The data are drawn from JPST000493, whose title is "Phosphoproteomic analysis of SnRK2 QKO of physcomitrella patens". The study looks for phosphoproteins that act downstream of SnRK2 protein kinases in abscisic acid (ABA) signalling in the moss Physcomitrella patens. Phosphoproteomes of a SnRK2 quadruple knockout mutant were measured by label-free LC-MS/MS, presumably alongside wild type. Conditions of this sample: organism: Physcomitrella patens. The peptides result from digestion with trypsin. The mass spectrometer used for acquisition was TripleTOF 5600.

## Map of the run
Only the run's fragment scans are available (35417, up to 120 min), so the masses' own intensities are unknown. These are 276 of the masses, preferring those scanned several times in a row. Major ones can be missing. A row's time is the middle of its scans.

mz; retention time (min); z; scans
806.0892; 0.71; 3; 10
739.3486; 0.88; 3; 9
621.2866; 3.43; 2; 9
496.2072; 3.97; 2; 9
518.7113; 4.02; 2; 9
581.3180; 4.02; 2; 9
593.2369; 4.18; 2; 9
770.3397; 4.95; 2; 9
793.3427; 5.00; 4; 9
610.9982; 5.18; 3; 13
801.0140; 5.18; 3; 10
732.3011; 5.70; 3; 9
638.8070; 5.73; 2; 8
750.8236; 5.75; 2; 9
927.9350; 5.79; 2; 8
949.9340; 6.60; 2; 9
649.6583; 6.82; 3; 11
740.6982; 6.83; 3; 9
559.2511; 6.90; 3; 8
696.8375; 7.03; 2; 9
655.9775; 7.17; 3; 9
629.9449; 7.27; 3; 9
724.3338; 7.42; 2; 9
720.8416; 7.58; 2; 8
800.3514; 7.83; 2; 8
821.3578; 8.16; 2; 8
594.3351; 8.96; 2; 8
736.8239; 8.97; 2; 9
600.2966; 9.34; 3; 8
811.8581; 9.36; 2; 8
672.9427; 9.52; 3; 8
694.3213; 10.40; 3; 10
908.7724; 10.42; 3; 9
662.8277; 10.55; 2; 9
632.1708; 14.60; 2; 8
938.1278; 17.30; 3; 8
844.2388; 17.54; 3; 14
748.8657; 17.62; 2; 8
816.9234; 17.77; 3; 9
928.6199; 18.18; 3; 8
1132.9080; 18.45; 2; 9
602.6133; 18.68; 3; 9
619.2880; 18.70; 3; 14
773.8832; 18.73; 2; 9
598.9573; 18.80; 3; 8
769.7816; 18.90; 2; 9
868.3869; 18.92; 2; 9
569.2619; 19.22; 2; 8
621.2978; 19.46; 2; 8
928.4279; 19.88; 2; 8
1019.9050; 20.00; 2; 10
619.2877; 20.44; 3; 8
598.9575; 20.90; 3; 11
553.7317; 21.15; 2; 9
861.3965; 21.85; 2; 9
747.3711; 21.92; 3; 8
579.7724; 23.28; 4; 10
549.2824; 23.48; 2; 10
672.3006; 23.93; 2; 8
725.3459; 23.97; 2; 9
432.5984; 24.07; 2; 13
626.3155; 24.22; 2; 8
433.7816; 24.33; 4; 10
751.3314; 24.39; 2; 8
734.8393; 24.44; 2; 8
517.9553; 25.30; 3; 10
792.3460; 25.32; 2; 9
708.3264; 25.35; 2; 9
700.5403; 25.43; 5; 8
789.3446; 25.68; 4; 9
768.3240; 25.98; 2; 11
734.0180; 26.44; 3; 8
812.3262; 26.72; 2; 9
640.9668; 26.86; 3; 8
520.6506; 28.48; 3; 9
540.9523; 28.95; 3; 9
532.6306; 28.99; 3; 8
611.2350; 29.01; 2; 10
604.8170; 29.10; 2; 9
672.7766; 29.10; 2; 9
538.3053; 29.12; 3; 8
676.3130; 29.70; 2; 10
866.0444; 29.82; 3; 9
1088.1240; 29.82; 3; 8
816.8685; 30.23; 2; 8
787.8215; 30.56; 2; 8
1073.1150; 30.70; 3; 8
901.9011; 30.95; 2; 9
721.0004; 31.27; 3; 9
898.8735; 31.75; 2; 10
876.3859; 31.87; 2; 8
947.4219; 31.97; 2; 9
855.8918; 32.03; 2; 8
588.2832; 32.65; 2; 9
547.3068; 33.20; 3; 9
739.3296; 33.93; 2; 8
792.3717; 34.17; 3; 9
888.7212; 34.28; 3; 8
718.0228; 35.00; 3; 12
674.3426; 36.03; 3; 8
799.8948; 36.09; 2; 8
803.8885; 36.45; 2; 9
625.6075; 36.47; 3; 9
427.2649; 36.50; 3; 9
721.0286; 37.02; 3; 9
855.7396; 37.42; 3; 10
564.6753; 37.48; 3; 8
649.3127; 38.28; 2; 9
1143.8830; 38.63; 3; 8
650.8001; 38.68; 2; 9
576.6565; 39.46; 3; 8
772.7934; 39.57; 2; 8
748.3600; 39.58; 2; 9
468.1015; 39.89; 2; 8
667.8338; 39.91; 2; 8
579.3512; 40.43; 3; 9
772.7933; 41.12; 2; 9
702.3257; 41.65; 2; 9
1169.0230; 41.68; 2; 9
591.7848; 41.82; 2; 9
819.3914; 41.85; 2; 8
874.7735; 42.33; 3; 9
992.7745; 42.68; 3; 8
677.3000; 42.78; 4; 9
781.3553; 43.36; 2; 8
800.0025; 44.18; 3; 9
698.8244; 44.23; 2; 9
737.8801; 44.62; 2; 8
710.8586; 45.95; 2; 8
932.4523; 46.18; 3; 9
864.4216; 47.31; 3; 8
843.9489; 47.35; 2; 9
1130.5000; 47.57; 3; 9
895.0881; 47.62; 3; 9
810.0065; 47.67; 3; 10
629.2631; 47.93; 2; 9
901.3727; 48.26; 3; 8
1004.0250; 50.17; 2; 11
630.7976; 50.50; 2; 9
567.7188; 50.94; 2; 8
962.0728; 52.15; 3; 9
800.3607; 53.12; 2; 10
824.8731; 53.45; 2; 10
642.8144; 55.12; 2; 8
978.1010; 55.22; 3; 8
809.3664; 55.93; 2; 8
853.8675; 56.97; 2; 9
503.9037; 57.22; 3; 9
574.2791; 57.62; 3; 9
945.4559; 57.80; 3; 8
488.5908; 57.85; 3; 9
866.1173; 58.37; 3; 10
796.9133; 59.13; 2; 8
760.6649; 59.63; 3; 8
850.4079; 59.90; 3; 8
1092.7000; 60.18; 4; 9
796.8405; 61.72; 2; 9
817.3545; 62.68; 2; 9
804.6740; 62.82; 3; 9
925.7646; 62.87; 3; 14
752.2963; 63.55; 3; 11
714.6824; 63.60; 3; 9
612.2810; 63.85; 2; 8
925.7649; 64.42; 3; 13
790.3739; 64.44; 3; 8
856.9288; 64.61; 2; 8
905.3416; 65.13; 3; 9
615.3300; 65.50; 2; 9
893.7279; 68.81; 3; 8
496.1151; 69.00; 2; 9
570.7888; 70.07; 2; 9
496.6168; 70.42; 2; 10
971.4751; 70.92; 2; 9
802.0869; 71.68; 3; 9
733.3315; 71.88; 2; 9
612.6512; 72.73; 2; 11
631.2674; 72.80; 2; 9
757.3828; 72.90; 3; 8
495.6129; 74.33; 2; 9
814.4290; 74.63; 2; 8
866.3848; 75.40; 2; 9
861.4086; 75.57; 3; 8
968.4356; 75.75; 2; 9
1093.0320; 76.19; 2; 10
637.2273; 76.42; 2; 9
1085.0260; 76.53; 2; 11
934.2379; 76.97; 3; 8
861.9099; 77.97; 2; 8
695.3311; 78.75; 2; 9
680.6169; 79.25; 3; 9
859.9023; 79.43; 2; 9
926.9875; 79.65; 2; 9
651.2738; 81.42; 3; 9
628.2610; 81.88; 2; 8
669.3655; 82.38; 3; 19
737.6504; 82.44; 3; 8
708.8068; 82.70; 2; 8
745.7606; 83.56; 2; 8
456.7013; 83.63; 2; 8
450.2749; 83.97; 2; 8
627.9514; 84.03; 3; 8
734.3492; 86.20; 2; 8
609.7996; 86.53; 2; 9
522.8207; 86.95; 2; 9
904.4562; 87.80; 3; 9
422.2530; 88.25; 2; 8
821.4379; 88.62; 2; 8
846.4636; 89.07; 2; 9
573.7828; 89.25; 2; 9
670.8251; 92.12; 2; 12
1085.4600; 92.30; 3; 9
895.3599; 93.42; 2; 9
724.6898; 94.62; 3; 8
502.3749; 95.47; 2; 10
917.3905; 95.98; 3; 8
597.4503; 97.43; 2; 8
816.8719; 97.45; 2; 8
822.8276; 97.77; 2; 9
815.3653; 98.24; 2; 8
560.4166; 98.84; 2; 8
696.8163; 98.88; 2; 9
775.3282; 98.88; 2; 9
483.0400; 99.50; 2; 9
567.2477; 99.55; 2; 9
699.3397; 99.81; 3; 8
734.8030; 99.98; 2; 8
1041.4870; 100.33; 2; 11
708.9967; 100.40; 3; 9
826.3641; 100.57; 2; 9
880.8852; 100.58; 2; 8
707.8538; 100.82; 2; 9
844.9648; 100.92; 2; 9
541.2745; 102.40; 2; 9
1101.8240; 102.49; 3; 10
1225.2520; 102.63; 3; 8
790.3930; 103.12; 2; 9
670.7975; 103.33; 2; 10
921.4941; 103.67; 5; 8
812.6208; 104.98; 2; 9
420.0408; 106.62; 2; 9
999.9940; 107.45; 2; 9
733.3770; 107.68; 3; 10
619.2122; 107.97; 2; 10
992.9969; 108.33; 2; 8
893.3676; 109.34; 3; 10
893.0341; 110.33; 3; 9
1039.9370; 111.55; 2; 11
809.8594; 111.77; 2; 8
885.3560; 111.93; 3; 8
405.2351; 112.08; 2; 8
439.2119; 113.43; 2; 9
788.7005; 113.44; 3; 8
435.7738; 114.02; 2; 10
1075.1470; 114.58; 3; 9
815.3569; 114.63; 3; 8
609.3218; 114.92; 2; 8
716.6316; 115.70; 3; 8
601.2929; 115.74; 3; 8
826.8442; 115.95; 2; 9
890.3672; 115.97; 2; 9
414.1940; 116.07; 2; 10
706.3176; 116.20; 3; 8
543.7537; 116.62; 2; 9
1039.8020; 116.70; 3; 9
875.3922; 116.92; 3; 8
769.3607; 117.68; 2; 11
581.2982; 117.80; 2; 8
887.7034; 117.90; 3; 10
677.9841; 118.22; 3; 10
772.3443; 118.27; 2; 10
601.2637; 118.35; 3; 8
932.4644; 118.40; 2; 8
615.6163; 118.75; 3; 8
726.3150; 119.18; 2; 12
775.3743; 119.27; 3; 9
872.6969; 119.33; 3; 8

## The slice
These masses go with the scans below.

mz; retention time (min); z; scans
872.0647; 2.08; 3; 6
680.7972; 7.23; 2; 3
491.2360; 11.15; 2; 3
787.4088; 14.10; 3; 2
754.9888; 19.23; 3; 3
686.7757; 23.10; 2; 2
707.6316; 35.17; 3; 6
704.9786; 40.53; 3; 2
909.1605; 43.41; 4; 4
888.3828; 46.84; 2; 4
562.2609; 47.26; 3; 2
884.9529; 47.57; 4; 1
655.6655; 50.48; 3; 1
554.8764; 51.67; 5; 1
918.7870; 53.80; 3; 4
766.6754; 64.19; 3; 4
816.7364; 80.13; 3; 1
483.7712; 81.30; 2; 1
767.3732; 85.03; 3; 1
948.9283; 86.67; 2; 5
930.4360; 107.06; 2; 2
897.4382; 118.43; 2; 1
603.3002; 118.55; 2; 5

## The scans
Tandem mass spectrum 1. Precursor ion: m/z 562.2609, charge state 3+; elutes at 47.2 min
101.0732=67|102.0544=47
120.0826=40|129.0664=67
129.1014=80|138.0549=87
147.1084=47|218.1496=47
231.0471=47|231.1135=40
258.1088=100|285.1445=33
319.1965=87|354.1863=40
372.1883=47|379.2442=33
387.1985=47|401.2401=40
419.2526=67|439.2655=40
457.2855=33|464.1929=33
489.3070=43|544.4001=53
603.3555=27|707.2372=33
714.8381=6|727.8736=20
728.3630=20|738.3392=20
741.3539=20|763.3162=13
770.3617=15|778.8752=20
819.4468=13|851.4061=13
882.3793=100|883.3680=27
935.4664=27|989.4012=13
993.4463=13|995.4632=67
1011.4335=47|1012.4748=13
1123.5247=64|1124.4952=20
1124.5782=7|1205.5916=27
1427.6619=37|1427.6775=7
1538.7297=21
Sequence: GAEFGVIC[Glutathione]NAVTAK
How sure: probable, 90%
Alternatives: none
What each peak is: {"imm. E": 102.0544, "imm. F": 120.0826, "b2": 129.0664, "y1-H2O": 129.1014, "y2": 218.1496, "b3": 258.1088, "y3": 319.1965, "y4-NH3": 401.2401, "y5": 489.3070, "y6": 603.3555, "y7": 1011.4335, "y8": 1124.4952, "y11": 1427.6619}

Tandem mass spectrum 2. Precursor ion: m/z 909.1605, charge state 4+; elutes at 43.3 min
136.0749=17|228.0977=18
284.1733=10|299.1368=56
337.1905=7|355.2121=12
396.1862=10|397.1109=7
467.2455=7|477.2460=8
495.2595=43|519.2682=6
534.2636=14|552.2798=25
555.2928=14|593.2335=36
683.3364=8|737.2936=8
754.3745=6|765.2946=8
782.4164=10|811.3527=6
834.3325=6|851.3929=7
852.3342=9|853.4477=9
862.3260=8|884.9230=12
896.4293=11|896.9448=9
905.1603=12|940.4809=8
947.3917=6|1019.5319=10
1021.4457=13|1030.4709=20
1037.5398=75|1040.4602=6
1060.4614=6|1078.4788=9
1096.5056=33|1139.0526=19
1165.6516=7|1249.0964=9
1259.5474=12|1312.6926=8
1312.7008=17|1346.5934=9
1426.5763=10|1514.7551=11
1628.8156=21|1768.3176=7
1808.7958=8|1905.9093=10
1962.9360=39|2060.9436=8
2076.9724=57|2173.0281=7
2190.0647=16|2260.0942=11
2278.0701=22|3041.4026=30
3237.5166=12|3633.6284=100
Sequence: TGS[Phospho]APVGPDSSTGYSLNGNYNSDFKPSAGAVAEAHK
How sure: possible, 55%
Alternatives: T[Phospho]GSAPVGPDSSTGYSLNGNYNSDFKPSAGAVAEAHK (possible, 45%)
The site of the modification is ambiguous.
What each peak is (best match): {"imm. Y": 136.0749, "b3-H3PO4": 228.0977, "y2": 284.1733, "b4-H3PO4": 299.1368, "y3": 355.2121, "b5-H3PO4": 396.1862, "b4": 397.1109, "b6-H3PO4": 495.2595, "y11^2": 519.2682, "b7-H3PO4": 552.2798, "y5": 555.2928, "b6": 593.2335, "y8": 782.4164, "b10-H3PO4": 851.3929, "y9": 853.4477, "b9": 862.3260, "y17^2": 896.4293, "y10": 940.4809, "y11-H2O": 1019.5319, "y20-NH3^2": 1030.4709, "y11": 1037.5398, "b13-H3PO4": 1096.5056, "y22^2": 1139.0526, "y12": 1165.6516, "y24^2": 1249.0964, "b14-H3PO4": 1259.5474, "y13": 1312.7008, "b15-H3PO4": 1346.5934, "b15-H2O": 1426.5763, "y15": 1514.7551, "y16": 1628.8156, "y18": 1905.9093, "y19": 1962.9360, "y20": 2076.9724, "y21-NH3": 2173.0281, "y21": 2190.0647, "y22-NH3": 2260.0942, "y30": 3041.4026, "y32": 3237.5166, "prec": 3633.6284}

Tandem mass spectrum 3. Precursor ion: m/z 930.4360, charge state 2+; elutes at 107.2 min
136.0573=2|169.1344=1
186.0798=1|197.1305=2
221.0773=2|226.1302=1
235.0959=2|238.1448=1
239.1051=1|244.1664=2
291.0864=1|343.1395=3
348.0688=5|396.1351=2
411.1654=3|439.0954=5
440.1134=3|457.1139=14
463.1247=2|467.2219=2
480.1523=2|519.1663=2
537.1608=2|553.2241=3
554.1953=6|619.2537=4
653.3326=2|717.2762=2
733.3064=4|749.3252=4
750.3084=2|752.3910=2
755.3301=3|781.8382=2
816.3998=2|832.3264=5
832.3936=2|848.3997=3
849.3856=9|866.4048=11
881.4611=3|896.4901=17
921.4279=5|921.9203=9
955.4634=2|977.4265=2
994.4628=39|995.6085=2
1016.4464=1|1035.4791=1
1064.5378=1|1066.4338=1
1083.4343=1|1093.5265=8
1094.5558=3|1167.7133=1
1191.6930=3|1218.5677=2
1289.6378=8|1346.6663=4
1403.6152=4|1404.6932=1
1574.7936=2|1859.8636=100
Sequence: NGNGNGGPVVPAAGTSVS[Phospho]PK
How sure: probable, 85%
Alternatives: none
What each peak is: {"y2": 244.1664, "b4": 343.1395, "y3": 411.1654, "b7-NH3": 554.1953, "b9-H2O": 749.3252, "b9-NH3": 750.3084, "y7": 755.3301, "b10-H2O": 848.3997, "b10-NH3": 849.3856, "b10": 866.4048, "prec-H3PO4^2": 881.4611, "y10-H3PO4": 896.4901, "prec-H2O^2": 921.4279, "prec-NH3^2": 921.9203, "y10-NH3": 977.4265, "y10": 994.4628, "y11": 1093.5265, "y13-H3PO4": 1191.6930, "y13": 1289.6378, "y14": 1346.6663, "prec": 1859.8636}

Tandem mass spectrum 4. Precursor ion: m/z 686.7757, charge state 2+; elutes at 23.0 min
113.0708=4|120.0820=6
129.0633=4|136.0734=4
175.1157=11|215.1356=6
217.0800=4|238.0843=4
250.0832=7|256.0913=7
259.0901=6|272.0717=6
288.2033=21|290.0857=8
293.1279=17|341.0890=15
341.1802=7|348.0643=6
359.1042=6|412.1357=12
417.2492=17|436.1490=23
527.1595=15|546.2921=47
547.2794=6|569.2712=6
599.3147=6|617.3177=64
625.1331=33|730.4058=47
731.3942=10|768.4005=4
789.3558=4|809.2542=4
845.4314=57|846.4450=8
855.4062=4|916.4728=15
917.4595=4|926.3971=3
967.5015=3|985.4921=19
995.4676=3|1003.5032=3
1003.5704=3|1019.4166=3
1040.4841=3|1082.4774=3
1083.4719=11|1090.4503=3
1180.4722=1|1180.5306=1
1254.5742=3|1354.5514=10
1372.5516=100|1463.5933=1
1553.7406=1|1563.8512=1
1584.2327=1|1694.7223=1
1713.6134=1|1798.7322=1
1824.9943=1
Sequence: EC[Carbamidomethyl]S[Phospho]ADLAEELR
How sure: confident, 99%
Alternatives: none
What each peak is: {"y1": 175.1157, "int(EE)": 259.0901, "b2-H2O": 272.0717, "y2": 288.2033, "b2": 290.0857, "b3-H3PO4": 359.1042, "y3": 417.2492, "y4": 546.2921, "y5-H2O": 599.3147, "y5": 617.3177, "b5-H2O": 625.1331, "y6": 730.4058, "b7-H2O": 809.2542, "y7": 845.4314, "y8": 916.4728, "y9-H3PO4": 985.4921, "y9": 1083.4719, "prec": 1372.5516}

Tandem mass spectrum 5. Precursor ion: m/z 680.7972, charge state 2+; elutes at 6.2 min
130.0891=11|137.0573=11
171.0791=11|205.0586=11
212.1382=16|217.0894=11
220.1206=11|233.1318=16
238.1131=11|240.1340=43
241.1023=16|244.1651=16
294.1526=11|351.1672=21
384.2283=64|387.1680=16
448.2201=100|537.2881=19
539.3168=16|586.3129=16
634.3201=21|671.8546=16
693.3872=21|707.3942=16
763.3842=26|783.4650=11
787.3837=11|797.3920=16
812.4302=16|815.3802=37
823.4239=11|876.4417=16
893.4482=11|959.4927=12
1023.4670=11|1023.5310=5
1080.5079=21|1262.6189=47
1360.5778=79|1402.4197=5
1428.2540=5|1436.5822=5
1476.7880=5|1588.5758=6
Sequence: S[Phospho]IGM[Oxidation]IESVPGM[Oxidation]K
How sure: confident, 99%
Alternatives: none
What each peak is: {"b3-H3PO4": 240.1340, "y2": 294.1526, "y3": 351.1672, "b4-H3PO4": 387.1680, "y4": 448.2201, "y6": 634.3201, "b8-H3PO4": 815.3802, "y8": 876.4417, "y9": 1023.4670, "y10": 1080.5079, "prec": 1360.5778}

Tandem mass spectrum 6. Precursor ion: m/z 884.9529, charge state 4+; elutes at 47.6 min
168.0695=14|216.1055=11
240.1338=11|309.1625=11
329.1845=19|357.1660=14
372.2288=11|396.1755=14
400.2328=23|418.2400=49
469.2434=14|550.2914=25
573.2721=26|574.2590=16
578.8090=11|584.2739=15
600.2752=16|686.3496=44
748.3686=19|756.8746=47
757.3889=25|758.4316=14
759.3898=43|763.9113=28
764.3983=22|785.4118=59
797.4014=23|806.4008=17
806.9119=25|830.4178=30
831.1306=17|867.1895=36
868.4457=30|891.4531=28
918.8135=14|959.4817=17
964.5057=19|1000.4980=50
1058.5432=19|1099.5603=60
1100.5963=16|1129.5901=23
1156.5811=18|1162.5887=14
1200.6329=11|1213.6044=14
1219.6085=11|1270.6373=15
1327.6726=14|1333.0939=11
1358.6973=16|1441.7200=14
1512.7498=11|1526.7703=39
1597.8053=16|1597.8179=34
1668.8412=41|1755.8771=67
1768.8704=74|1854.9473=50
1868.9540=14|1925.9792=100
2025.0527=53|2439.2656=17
Sequence: RSVDDLVTNVGGGGGGAVAVSAAPAASAAVEAPKEEEK
How sure: confident, 99%
Alternatives: none
What each peak is: {"int(AAP)": 240.1338, "int(AVSA)": 329.1845, "int(PAASAA)": 469.2434, "b10^2": 550.2914, "b5": 573.2721, "b11^2": 578.8090, "b6": 686.3496, "b17-NH3^2": 748.3686, "b17^2": 756.8746, "y6": 759.3898, "b7": 785.4118, "b18-H2O^2": 797.4014, "b18^2": 806.4008, "y7": 830.4178, "b8-H2O": 868.4457, "b20^2": 891.4531, "y8": 959.4817, "b9": 1000.4980, "y9": 1058.5432, "b10": 1099.5603, "y10": 1129.5901, "b11": 1156.5811, "y26^2": 1162.5887, "y11": 1200.6329, "b12": 1213.6044, "y28^2": 1219.6085, "b13": 1270.6373, "b14": 1327.6726, "y13": 1358.6973, "b16": 1441.7200, "b17": 1512.7498, "y15": 1526.7703, "y16": 1597.8053, "y17": 1668.8412, "y18": 1755.8771, "y19": 1854.9473, "b21": 1868.9540, "y20": 1925.9792, "y21": 2025.0527}

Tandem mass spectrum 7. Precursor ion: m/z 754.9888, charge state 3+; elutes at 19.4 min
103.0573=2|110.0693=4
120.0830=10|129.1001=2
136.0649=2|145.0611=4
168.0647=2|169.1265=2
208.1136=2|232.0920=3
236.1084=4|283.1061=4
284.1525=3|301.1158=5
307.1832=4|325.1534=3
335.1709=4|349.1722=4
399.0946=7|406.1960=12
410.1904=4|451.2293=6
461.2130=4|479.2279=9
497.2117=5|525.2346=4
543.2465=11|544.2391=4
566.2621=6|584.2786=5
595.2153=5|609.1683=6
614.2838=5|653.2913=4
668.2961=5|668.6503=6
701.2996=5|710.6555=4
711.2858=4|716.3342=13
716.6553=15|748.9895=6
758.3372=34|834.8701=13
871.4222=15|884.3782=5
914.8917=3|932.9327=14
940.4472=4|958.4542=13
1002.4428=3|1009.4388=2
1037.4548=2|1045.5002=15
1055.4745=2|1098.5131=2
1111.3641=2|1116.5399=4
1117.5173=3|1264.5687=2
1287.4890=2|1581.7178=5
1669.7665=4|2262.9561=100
Sequence: SGSS[Phospho]PVSSGSSFASSLGSAHGSDK
How sure: probable, 95%
Alternatives: none
What each peak is: {"imm. H": 110.0693, "imm. F": 120.0830, "b2": 145.0611, "b3": 232.0920, "b4-H3PO4": 301.1158, "y3": 349.1722, "b4": 399.0946, "y4": 406.1960, "y5-H2O": 525.2346, "y5": 543.2465, "b7-H3PO4": 584.2786, "b6": 595.2153, "y6": 614.2838, "prec-H2O^3": 748.9895, "y8": 758.3372, "y18^2": 834.8701, "y9": 871.4222, "y20^2": 932.9327, "y10-H2O": 940.4472, "y10": 958.4542, "y11": 1045.5002, "y12-H2O": 1098.5131, "y12": 1116.5399, "b14-H2O": 1287.4890, "y17": 1581.7178, "prec": 2262.9561}

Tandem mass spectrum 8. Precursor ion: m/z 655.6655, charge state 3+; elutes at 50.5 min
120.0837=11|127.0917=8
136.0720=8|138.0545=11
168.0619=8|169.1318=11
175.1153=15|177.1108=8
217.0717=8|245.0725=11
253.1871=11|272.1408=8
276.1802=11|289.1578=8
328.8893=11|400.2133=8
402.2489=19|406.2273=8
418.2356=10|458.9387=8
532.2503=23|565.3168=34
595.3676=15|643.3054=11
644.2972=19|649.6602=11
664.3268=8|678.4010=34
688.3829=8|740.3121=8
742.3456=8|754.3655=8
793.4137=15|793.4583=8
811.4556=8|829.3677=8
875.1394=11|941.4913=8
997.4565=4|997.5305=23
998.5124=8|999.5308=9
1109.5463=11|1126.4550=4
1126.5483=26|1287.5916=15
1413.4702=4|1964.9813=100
Sequence: DENRKPVEGFDIYLGGR
How sure: confident, 99%
Alternatives: none
What each peak is: {"imm. F": 120.0837, "imm. Y": 136.0720, "y1": 175.1153, "b2": 245.0725, "y3": 289.1578, "y4": 402.2489, "y5": 565.3168, "b5": 643.3054, "b11^2": 644.2972, "prec-H2O^3": 649.6602, "y6": 678.4010, "y7": 793.4137, "y10-NH3": 1109.5463, "y10": 1126.5483, "b11": 1287.5916, "prec": 1964.9813}

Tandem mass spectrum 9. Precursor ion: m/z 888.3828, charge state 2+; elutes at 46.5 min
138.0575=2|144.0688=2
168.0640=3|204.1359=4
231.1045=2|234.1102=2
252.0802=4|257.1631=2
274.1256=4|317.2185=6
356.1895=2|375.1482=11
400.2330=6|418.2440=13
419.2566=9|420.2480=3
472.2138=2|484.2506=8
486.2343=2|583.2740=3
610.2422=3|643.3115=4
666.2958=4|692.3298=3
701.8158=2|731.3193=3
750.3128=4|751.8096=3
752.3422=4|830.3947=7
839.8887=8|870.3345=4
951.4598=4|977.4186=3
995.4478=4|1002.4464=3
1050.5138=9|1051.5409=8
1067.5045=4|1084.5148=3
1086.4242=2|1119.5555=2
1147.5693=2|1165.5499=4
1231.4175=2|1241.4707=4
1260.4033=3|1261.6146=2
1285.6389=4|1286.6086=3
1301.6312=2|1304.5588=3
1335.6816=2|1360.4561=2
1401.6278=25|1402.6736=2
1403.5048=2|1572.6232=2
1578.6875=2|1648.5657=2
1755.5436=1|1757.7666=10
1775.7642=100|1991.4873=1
Sequence: SGETPSS[Phospho]PC[Carbamidomethyl]TFEVLGK
How sure: probable, 90%
Alternatives: SGETPS[Phospho]SPC[Carbamidomethyl]TFEVLGK (unlikely, 10%)
The site of the modification is ambiguous.
What each peak is (best match): {"y2": 204.1359, "y3": 317.2185, "b4": 375.1482, "y9": 1050.5138, "y10-H3PO4": 1119.5555, "b11": 1231.4175, "y11": 1304.5588, "b12": 1360.4561, "y12": 1401.6278, "b14": 1572.6232}

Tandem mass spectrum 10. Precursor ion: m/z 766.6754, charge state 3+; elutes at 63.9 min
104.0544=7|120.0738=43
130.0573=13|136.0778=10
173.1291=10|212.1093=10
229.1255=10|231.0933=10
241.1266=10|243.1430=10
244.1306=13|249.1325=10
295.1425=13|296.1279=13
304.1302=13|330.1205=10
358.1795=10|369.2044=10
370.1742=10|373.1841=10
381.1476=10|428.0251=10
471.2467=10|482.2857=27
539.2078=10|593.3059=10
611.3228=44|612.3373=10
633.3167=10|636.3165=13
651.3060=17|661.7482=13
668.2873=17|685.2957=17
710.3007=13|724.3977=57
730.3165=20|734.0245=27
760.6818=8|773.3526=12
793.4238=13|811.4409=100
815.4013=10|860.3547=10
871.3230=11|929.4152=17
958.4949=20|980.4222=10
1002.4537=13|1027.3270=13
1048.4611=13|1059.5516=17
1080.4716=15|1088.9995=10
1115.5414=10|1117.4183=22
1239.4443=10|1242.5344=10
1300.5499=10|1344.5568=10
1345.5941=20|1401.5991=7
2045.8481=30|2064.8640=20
Sequence: VS[Phospho]DSWKEDPDTFSIELGHR
How sure: possible, 45%
Alternatives: VSDS[Phospho]WKEDPDTFSIELGHR (possible, 45%)
The site of the modification is ambiguous.
What each peak is (best match): {"y3": 369.2044, "y8-NH3^2": 471.2467, "y4": 482.2857, "y5-H2O": 593.3059, "y5": 611.3228, "y11^2": 636.3165, "b11-H2O^2": 661.7482, "y6": 724.3977, "prec-H3PO4^3": 734.0245, "prec-H2O^3": 760.6818, "y7-H2O": 793.4238, "y7": 811.4409, "b8-H3PO4": 929.4152, "y8": 958.4949, "y9": 1059.5516, "b10": 1239.4443, "b11-H3PO4": 1242.5344}

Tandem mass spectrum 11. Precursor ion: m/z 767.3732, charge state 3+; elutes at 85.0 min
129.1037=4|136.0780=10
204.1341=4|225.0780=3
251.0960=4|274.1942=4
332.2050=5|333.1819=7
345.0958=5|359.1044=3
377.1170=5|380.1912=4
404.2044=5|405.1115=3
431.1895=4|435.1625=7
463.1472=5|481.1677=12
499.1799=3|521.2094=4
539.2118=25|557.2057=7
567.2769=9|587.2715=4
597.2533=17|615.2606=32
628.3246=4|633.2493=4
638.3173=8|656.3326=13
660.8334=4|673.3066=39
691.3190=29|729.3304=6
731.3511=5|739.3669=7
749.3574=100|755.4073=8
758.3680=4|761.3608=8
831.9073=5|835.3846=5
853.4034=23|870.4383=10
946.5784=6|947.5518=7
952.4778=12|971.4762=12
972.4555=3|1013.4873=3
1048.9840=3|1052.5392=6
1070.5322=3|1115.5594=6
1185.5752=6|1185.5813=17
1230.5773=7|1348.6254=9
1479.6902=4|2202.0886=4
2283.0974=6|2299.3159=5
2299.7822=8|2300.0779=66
Sequence: LEHYIVDTVDYVNTAYAEGK
How sure: confident, 99%
Alternatives: none
What each peak is: {"y1-H2O": 129.1037, "imm. Y": 136.0780, "y2": 204.1341, "y3": 333.1819, "b3": 380.1912, "y5": 567.2769, "y6": 638.3173, "b5": 656.3326, "y7": 739.3669, "b6": 755.4073, "prec-H2O^3": 761.3608, "b14^2": 831.9073, "y8-H2O": 835.3846, "y8": 853.4034, "b7": 870.4383, "y9": 952.4778, "b8": 971.4762, "b18^2": 1048.9840, "b9-H2O": 1052.5392, "b9": 1070.5322, "b10": 1185.5813, "y11": 1230.5773, "b11": 1348.6254}

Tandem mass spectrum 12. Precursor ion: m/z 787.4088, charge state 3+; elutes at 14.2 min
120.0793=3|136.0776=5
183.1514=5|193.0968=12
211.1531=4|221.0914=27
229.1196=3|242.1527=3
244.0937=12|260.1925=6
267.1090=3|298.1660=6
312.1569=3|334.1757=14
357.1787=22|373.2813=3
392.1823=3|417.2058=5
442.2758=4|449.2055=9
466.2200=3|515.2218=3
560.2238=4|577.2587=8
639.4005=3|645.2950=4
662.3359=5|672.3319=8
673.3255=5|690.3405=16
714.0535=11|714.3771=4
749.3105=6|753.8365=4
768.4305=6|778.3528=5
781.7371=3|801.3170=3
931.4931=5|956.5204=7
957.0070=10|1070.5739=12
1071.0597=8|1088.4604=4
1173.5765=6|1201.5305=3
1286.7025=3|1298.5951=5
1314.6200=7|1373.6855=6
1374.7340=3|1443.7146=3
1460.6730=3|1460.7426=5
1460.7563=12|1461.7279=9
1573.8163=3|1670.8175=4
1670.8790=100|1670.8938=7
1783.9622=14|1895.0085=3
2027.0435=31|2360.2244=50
Sequence: GYLDQIPISSINQYEHELLK
How sure: confident, 99%
Alternatives: none
What each peak is: {"imm. Y": 136.0776, "a2": 193.0968, "b2": 221.0914, "int(LD)": 229.1196, "int(DQ)": 244.0937, "y2": 260.1925, "int(EH)": 267.1090, "b3": 334.1757, "int(LDQ)": 357.1787, "y3": 373.2813, "int(YLD)": 392.1823, "b4": 449.2055, "b5": 577.2587, "b6-H2O": 672.3319, "b6-NH3": 673.3255, "b6": 690.3405, "y6": 768.4305, "prec-NH3^3": 781.7371, "y7": 931.4931, "y16^2": 956.5204, "y18^2": 1070.5739, "y9": 1173.5765, "y11": 1373.6855, "y12-NH3": 1443.7146, "y12": 1460.7426, "y13": 1573.8163, "y14": 1670.8790, "y15": 1783.9622, "y16-NH3": 1895.0085, "y17": 2027.0435, "prec": 2360.2244}

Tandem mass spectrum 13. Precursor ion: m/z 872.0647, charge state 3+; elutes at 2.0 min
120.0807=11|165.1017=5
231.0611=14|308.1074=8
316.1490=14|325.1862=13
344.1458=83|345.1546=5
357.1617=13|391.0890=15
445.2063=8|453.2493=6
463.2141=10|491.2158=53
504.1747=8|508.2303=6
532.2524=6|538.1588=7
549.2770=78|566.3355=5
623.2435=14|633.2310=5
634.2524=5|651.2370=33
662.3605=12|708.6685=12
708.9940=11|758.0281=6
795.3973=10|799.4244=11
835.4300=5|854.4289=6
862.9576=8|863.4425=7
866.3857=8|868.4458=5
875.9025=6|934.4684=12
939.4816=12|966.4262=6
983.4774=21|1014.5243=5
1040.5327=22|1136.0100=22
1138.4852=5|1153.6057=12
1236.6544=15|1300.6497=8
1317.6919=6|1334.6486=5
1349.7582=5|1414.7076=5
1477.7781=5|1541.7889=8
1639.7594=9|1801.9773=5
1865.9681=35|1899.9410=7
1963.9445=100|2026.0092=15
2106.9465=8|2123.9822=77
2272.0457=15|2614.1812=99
Sequence: DDLFC[Carbamidomethyl]PVQGAIM[Oxidation]ITAS[Phospho]HLPYNR
How sure: confident, 99%
Alternatives: none
What each peak is: {"imm. F": 120.0807, "b2": 231.0611, "int(FC[Carbamidomethyl])": 308.1074, "a3": 316.1490, "int(PVQ)": 325.1862, "b3": 344.1458, "int(C[Carbamidomethyl]PV)": 357.1617, "b4": 491.2158, "y4-NH3": 532.2524, "y4": 549.2770, "b5-H2O": 633.2310, "b5": 651.2370, "y5": 662.3605, "y6": 799.4244, "y15-H3PO4^2": 835.4300, "prec-NH3^3": 866.3857, "y7-H3PO4": 868.4458, "y15-NH3^2": 875.9025, "y8-H3PO4": 939.4816, "y7": 966.4262, "y9-H3PO4": 1040.5327, "y19^2": 1136.0100, "y9": 1138.4852, "y10-H3PO4": 1153.6057, "y11-H3PO4": 1300.6497, "y14-H3PO4": 1541.7889, "y14": 1639.7594, "y17-H3PO4": 1865.9681, "y17-CH4SO": 1899.9410, "y17": 1963.9445, "y18-H3PO4": 2026.0092, "y18-NH3": 2106.9465, "y18": 2123.9822, "prec": 2614.1812}

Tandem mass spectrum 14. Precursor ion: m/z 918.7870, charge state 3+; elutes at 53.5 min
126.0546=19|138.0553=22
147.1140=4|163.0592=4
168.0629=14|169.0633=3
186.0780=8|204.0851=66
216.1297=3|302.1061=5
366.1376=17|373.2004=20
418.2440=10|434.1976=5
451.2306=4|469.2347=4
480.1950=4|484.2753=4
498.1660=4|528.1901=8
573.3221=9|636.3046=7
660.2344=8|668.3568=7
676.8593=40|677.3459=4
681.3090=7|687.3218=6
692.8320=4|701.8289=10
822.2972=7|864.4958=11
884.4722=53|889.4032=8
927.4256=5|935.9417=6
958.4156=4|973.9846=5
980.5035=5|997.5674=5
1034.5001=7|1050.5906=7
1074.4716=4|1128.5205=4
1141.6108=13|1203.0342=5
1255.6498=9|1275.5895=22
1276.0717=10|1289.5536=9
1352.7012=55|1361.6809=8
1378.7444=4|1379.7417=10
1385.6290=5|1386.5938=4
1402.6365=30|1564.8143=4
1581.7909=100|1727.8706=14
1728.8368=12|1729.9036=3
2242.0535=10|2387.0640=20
Sequence: SKADDAVSDANTNLPNGSLPDVSLPEK
How sure: probable, 90%
Alternatives: none
What each peak is: {"y1": 147.1140, "y5": 573.3221, "y13^2": 676.8593, "b7": 687.3218, "b14-H2O^2": 692.8320, "b14^2": 701.8289, "y8": 884.4722, "b9": 889.4032, "b19-NH3^2": 927.4256, "b19^2": 935.9417, "y9": 997.5674, "y20^2": 1034.5001, "b11": 1074.4716, "y11": 1141.6108, "y12": 1255.6498, "b13": 1289.5536, "y13": 1352.7012, "b14-NH3": 1385.6290, "b14": 1402.6365}

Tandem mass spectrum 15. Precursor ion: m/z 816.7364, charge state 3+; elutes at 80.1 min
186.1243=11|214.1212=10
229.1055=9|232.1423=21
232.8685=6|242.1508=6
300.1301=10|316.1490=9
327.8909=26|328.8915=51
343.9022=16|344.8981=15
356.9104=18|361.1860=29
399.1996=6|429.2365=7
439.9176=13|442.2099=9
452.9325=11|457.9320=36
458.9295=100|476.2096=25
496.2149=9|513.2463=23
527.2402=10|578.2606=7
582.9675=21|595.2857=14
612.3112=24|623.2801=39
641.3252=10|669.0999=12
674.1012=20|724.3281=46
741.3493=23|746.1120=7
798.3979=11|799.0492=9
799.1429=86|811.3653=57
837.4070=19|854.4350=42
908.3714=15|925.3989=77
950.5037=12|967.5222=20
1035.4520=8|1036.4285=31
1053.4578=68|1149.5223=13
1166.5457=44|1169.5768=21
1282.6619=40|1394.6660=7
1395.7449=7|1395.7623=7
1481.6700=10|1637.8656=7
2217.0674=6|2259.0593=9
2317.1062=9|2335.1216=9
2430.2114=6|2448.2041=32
Sequence: NVNNAVEILSDILQNSTFDEGR
How sure: confident, 99%
Alternatives: none
What each peak is: {"a2": 186.1243, "b2": 214.1212, "y2": 232.1423, "int(LQ)": 242.1508, "int(NNA)": 300.1301, "int(LSD)": 316.1490, "y3": 361.1860, "int(VNNA)": 399.1996, "int(ILSD)": 429.2365, "b4": 442.2099, "y4": 476.2096, "b5-NH3": 496.2149, "b5": 513.2463, "y9^2": 527.2402, "b6-NH3": 595.2857, "b6": 612.3112, "y5": 623.2801, "y6": 724.3281, "b7": 741.3493, "y7": 811.3653, "b8-NH3": 837.4070, "b8": 854.4350, "y8-NH3": 908.3714, "y8": 925.3989, "b9-NH3": 950.5037, "b9": 967.5222, "y9-H2O": 1035.4520, "y9-NH3": 1036.4285, "y9": 1053.4578, "y10-NH3": 1149.5223, "y10": 1166.5457, "b11": 1169.5768, "b12": 1282.6619, "y12": 1394.6660, "b13": 1395.7449, "y13": 1481.6700, "b15": 1637.8656, "b20": 2217.0674, "y21-NH3": 2317.1062, "prec": 2448.2041}

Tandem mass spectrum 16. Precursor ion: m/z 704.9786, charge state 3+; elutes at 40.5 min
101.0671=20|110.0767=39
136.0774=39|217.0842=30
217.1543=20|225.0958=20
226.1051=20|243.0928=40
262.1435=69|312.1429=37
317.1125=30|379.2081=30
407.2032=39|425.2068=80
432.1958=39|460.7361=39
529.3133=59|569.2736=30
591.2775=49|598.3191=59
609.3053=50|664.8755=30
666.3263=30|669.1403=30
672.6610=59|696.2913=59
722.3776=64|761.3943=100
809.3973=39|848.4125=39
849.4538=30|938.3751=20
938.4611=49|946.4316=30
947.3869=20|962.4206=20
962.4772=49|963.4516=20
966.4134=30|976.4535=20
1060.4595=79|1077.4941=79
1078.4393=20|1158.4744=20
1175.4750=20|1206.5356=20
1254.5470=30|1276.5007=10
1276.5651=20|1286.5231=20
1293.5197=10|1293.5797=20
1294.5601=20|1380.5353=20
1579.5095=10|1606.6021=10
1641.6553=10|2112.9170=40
Sequence: HSSLPSLSEDNSYS[Phospho]GPLSR
How sure: probable, 95%
Alternatives: none
What each peak is: {"imm. Y": 136.0774, "int(SE)": 217.0842, "b2": 225.0958, "int(DNS)": 317.1125, "b4-H2O": 407.2032, "b4": 425.2068, "b9-H2O^2": 460.7361, "y5": 529.3133, "b6-H2O": 591.2775, "y6-H3PO4": 598.3191, "b6": 609.3053, "b7": 722.3776, "y7-H3PO4": 761.3943, "y8-H3PO4": 848.4125, "b9": 938.4611, "y9-H3PO4": 962.4772, "y9": 1060.4595, "y10-H3PO4": 1077.4941, "y10": 1175.4750, "y11-H3PO4": 1206.5356, "b12": 1254.5470, "y11-H2O": 1286.5231, "y12-H3PO4": 1293.5797, "b15": 1641.6553, "prec": 2112.9170}

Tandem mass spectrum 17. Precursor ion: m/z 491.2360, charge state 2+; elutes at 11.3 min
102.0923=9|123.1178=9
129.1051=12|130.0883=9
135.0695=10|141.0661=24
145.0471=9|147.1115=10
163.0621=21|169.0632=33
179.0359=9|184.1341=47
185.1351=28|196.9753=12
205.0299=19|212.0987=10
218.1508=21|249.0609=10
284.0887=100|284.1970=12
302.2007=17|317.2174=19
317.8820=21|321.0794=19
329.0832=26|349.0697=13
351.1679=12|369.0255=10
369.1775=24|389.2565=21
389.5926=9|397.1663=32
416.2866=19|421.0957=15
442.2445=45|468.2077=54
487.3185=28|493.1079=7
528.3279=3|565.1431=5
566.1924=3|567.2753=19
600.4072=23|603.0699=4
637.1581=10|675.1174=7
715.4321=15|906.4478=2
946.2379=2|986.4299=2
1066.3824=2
Sequence: [Acetyl]-S[Phospho]GDLAVVAK
How sure: confident, 99%
Alternatives: none
What each peak is: {"y1-NH3": 130.0883, "y1": 147.1115, "b2-H3PO4": 169.0632, "y2": 218.1508, "b3-H3PO4": 284.0887, "int(LAV)": 284.1970, "y3": 317.2174, "b4-H3PO4": 397.1663, "y4": 416.2866, "prec-H3PO4^2": 442.2445, "b5-H3PO4": 468.2077, "y5": 487.3185, "b5": 566.1924, "b6-H3PO4": 567.2753, "y6": 600.4072, "y7": 715.4321}

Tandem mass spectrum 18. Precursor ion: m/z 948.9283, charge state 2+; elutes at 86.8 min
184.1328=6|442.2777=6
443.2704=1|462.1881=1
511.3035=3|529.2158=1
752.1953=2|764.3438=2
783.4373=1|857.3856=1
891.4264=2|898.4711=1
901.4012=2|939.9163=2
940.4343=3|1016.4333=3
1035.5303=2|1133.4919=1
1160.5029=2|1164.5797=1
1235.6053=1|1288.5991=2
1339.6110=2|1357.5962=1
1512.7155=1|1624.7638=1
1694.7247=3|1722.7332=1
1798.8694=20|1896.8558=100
Sequence: ASLYEAEHDGSKS[Phospho]PVAR
How sure: confident, 98%
Alternatives: none
What each peak is: {"y4": 442.2777, "y5-H3PO4": 511.3035, "b7": 764.3438, "y8-H3PO4": 783.4373, "y9-H3PO4": 898.4711, "b8": 901.4012, "prec-H2O^2": 939.9163, "b9": 1016.4333, "y10-H3PO4": 1035.5303, "y10": 1133.4919, "b11": 1160.5029, "y11-H3PO4": 1164.5797, "y12-H3PO4": 1235.6053, "b12": 1288.5991, "b13-H3PO4": 1357.5962, "b16-H3PO4": 1624.7638, "b16": 1722.7332, "prec": 1896.8558}

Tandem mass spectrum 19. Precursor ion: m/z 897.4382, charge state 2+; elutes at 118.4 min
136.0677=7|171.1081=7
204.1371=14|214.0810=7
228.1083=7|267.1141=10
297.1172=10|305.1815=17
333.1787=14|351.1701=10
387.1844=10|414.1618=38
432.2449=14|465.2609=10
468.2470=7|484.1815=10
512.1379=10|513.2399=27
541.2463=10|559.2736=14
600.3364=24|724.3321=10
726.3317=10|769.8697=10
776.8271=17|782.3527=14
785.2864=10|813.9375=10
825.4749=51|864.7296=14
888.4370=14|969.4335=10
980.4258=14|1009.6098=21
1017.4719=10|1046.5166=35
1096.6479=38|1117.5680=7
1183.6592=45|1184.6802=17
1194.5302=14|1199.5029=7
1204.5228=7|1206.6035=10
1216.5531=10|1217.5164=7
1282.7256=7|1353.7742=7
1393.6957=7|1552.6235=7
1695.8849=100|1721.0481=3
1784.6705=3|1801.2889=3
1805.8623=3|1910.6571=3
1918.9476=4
Sequence: S[Phospho]GSEAVSSLAPKPAVEGK
How sure: confident, 98%
Alternatives: none
What each peak is: {"y2": 204.1371, "b3-H3PO4": 214.0810, "y3": 333.1787, "int(SEAV)": 387.1844, "b5-H3PO4": 414.1618, "y4": 432.2449, "b5": 512.1379, "b6-H3PO4": 513.2399, "y6": 600.3364, "b8": 785.2864, "y17^2": 813.9375, "y8": 825.4749, "prec-H2O^2": 888.4370, "y10": 1009.6098, "y11": 1096.6479, "y12": 1183.6592, "b12": 1194.5302, "y13": 1282.7256, "y14": 1353.7742}

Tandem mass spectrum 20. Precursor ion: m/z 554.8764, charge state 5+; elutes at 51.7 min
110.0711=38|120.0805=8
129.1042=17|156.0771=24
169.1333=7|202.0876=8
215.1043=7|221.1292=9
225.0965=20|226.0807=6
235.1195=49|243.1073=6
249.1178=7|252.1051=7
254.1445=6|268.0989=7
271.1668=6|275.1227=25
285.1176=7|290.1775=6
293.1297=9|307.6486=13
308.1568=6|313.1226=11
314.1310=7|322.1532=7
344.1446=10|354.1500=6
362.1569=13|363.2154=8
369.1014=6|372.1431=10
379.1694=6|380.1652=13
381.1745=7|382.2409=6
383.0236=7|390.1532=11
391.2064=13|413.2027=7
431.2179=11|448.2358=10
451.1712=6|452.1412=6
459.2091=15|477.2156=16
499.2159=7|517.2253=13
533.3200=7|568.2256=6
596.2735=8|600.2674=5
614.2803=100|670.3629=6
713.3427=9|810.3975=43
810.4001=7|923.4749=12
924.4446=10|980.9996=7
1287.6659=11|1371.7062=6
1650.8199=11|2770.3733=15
Sequence: VDS[Phospho]QSSLKPVGHGITFNLPVPHSHH
How sure: unlikely, 35%
Alternatives: VDSQS[Phospho]SLKPVGHGITFNLPVPHSHH (unlikely, 30%); VDSQSS[Phospho]LKPVGHGITFNLPVPHSHH (unlikely, 10%); VDSQSSLKPVGHGIT[Phospho]FNLPVPHSHH (unlikely, 10%)
The site of the modification is ambiguous.
What each peak is (best match): {"imm. H": 110.0711, "imm. F": 120.0805, "y1": 156.0771, "b2": 215.1043, "y5^2": 307.6486, "int(PHS)": 322.1532, "y3-H2O": 362.1569, "y3": 380.1652, "int(PVGH)": 391.2064, "int(PHSH)": 459.2091, "b5-H3PO4": 499.2159, "y4": 517.2253, "y5-H2O": 596.2735, "y5": 614.2803, "y6": 713.3427, "y7": 810.4001, "y8": 923.4749, "b17^2": 924.4446, "b18^2": 980.9996}

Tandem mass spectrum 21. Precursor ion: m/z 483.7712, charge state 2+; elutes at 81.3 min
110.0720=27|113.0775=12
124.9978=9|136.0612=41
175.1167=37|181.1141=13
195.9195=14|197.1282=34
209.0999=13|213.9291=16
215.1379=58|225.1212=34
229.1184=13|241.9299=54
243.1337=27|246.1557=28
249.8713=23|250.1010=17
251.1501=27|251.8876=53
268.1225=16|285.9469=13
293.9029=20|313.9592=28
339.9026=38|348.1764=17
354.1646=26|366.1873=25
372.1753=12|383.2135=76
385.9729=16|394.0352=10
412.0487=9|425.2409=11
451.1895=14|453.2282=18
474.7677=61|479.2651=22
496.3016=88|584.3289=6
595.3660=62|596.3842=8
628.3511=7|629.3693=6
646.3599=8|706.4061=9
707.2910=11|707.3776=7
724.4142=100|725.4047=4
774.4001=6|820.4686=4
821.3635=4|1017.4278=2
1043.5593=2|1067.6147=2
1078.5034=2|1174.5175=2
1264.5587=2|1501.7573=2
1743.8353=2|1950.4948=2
Sequence: ELEVIHAR
How sure: confident, 99%
Alternatives: none
What each peak is: {"imm. H": 110.0720, "y1": 175.1167, "a2": 215.1379, "b2-H2O": 225.1212, "int(EV)": 229.1184, "b2": 243.1337, "y2": 246.1557, "int(IH)": 251.1501, "b3-H2O": 354.1646, "y3-NH3": 366.1873, "b3": 372.1753, "y3": 383.2135, "b4-H2O": 453.2282, "prec-H2O^2": 474.7677, "y4-NH3": 479.2651, "y4": 496.3016, "b5": 584.3289, "y5": 595.3660, "y6-H2O": 706.4061, "y6-NH3": 707.3776, "y6": 724.4142, "y7-NH3": 820.4686}

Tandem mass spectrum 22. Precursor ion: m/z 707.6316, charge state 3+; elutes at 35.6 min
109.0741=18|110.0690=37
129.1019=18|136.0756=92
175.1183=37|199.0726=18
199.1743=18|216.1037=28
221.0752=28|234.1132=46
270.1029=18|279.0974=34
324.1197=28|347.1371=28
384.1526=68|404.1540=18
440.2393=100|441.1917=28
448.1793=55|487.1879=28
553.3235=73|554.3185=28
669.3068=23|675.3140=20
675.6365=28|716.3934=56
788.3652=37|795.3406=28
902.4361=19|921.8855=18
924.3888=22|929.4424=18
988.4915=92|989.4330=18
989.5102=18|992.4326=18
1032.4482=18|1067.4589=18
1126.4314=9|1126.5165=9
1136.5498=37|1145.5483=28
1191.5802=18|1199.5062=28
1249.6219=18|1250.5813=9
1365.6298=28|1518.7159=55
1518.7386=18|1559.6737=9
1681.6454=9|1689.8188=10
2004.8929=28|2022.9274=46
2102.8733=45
Sequence: YGS[Phospho]GTGPGDNFGSQYLHQR
How sure: probable, 95%
Alternatives: none
What each peak is: {"imm. H": 110.0690, "imm. Y": 136.0756, "y1": 175.1183, "b4-H3PO4": 347.1371, "int(PGDN)": 384.1526, "y3": 440.2393, "b5-H3PO4": 448.1793, "y4": 553.3235, "y5": 716.3934, "y14^2": 788.3652, "y8": 988.4915, "y10": 1249.6219, "y13": 1518.7159, "b16": 1681.6454}

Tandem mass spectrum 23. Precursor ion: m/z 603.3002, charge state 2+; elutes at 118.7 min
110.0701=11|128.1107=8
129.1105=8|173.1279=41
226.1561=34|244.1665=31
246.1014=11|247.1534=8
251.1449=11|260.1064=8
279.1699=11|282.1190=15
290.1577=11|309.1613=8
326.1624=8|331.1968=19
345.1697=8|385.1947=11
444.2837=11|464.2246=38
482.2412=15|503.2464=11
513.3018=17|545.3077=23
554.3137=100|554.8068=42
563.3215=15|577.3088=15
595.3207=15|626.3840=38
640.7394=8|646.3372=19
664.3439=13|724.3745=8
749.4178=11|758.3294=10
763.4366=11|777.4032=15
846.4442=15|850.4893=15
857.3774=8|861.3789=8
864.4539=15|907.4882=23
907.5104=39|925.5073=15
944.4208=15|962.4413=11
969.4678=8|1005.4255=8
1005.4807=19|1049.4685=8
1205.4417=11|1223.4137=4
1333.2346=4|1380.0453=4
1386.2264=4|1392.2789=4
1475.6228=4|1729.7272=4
Sequence: SLGSHLS[Phospho]LSPK
How sure: confident, 99%
Alternatives: none
What each peak is: {"imm. H": 110.0701, "a2": 173.1279, "y2-H2O": 226.1561, "y2": 244.1665, "int(GSH)": 282.1190, "y3": 331.1968, "y4": 444.2837, "b5-H2O": 464.2246, "b5": 482.2412, "y9^2": 503.2464, "y5-H3PO4": 513.3018, "prec-H3PO4^2": 554.3137, "b6-H2O": 577.3088, "b6": 595.3207, "y6-H3PO4": 626.3840, "b7-H3PO4": 664.3439, "y6": 724.3745, "y7-H3PO4": 763.4366, "y8-H3PO4": 850.4893, "b9-H3PO4": 864.4539, "y9-H3PO4": 907.5104, "b9-H2O": 944.4208, "b9": 962.4413, "y9": 1005.4807}

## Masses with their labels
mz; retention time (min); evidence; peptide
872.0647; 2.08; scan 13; DDLFC[Carbamidomethyl]PVQGAIM[Oxidation]ITAS[Phospho]HLPYNR
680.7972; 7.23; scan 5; S[Phospho]IGM[Oxidation]IESVPGM[Oxidation]K
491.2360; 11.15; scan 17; [Acetyl]-S[Phospho]GDLAVVAK
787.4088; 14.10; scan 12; GYLDQIPISSINQYEHELLK
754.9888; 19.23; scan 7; SGSS[Phospho]PVSSGSSFASSLGSAHGSDK
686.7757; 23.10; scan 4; EC[Carbamidomethyl]S[Phospho]ADLAEELR
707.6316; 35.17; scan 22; YGS[Phospho]GTGPGDNFGSQYLHQR
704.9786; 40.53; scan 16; HSSLPSLSEDNSYS[Phospho]GPLSR
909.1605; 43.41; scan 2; TGS[Phospho]APVGPDSSTGYSLNGNYNSDFKPSAGAVAEAHK (site uncertain)
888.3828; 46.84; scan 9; SGETPSS[Phospho]PC[Carbamidomethyl]TFEVLGK (site uncertain)
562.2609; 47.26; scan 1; GAEFGVIC[Glutathione]NAVTAK
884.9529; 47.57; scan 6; RSVDDLVTNVGGGGGGAVAVSAAPAASAAVEAPKEEEK
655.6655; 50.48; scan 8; DENRKPVEGFDIYLGGR
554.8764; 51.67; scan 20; VDS[Phospho]QSSLKPVGHGITFNLPVPHSHH (site uncertain)
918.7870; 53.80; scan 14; SKADDAVSDANTNLPNGSLPDVSLPEK
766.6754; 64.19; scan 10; VS[Phospho]DSWKEDPDTFSIELGHR (site uncertain)
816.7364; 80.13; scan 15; NVNNAVEILSDILQNSTFDEGR
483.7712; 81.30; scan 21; ELEVIHAR
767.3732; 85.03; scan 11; LEHYIVDTVDYVNTAYAEGK
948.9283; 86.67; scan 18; ASLYEAEHDGSKS[Phospho]PVAR
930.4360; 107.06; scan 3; NGNGNGGPVVPAAGTSVS[Phospho]PK
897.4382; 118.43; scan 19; S[Phospho]GSEAVSSLAPKPAVEGK
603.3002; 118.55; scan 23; SLGSHLS[Phospho]LSPK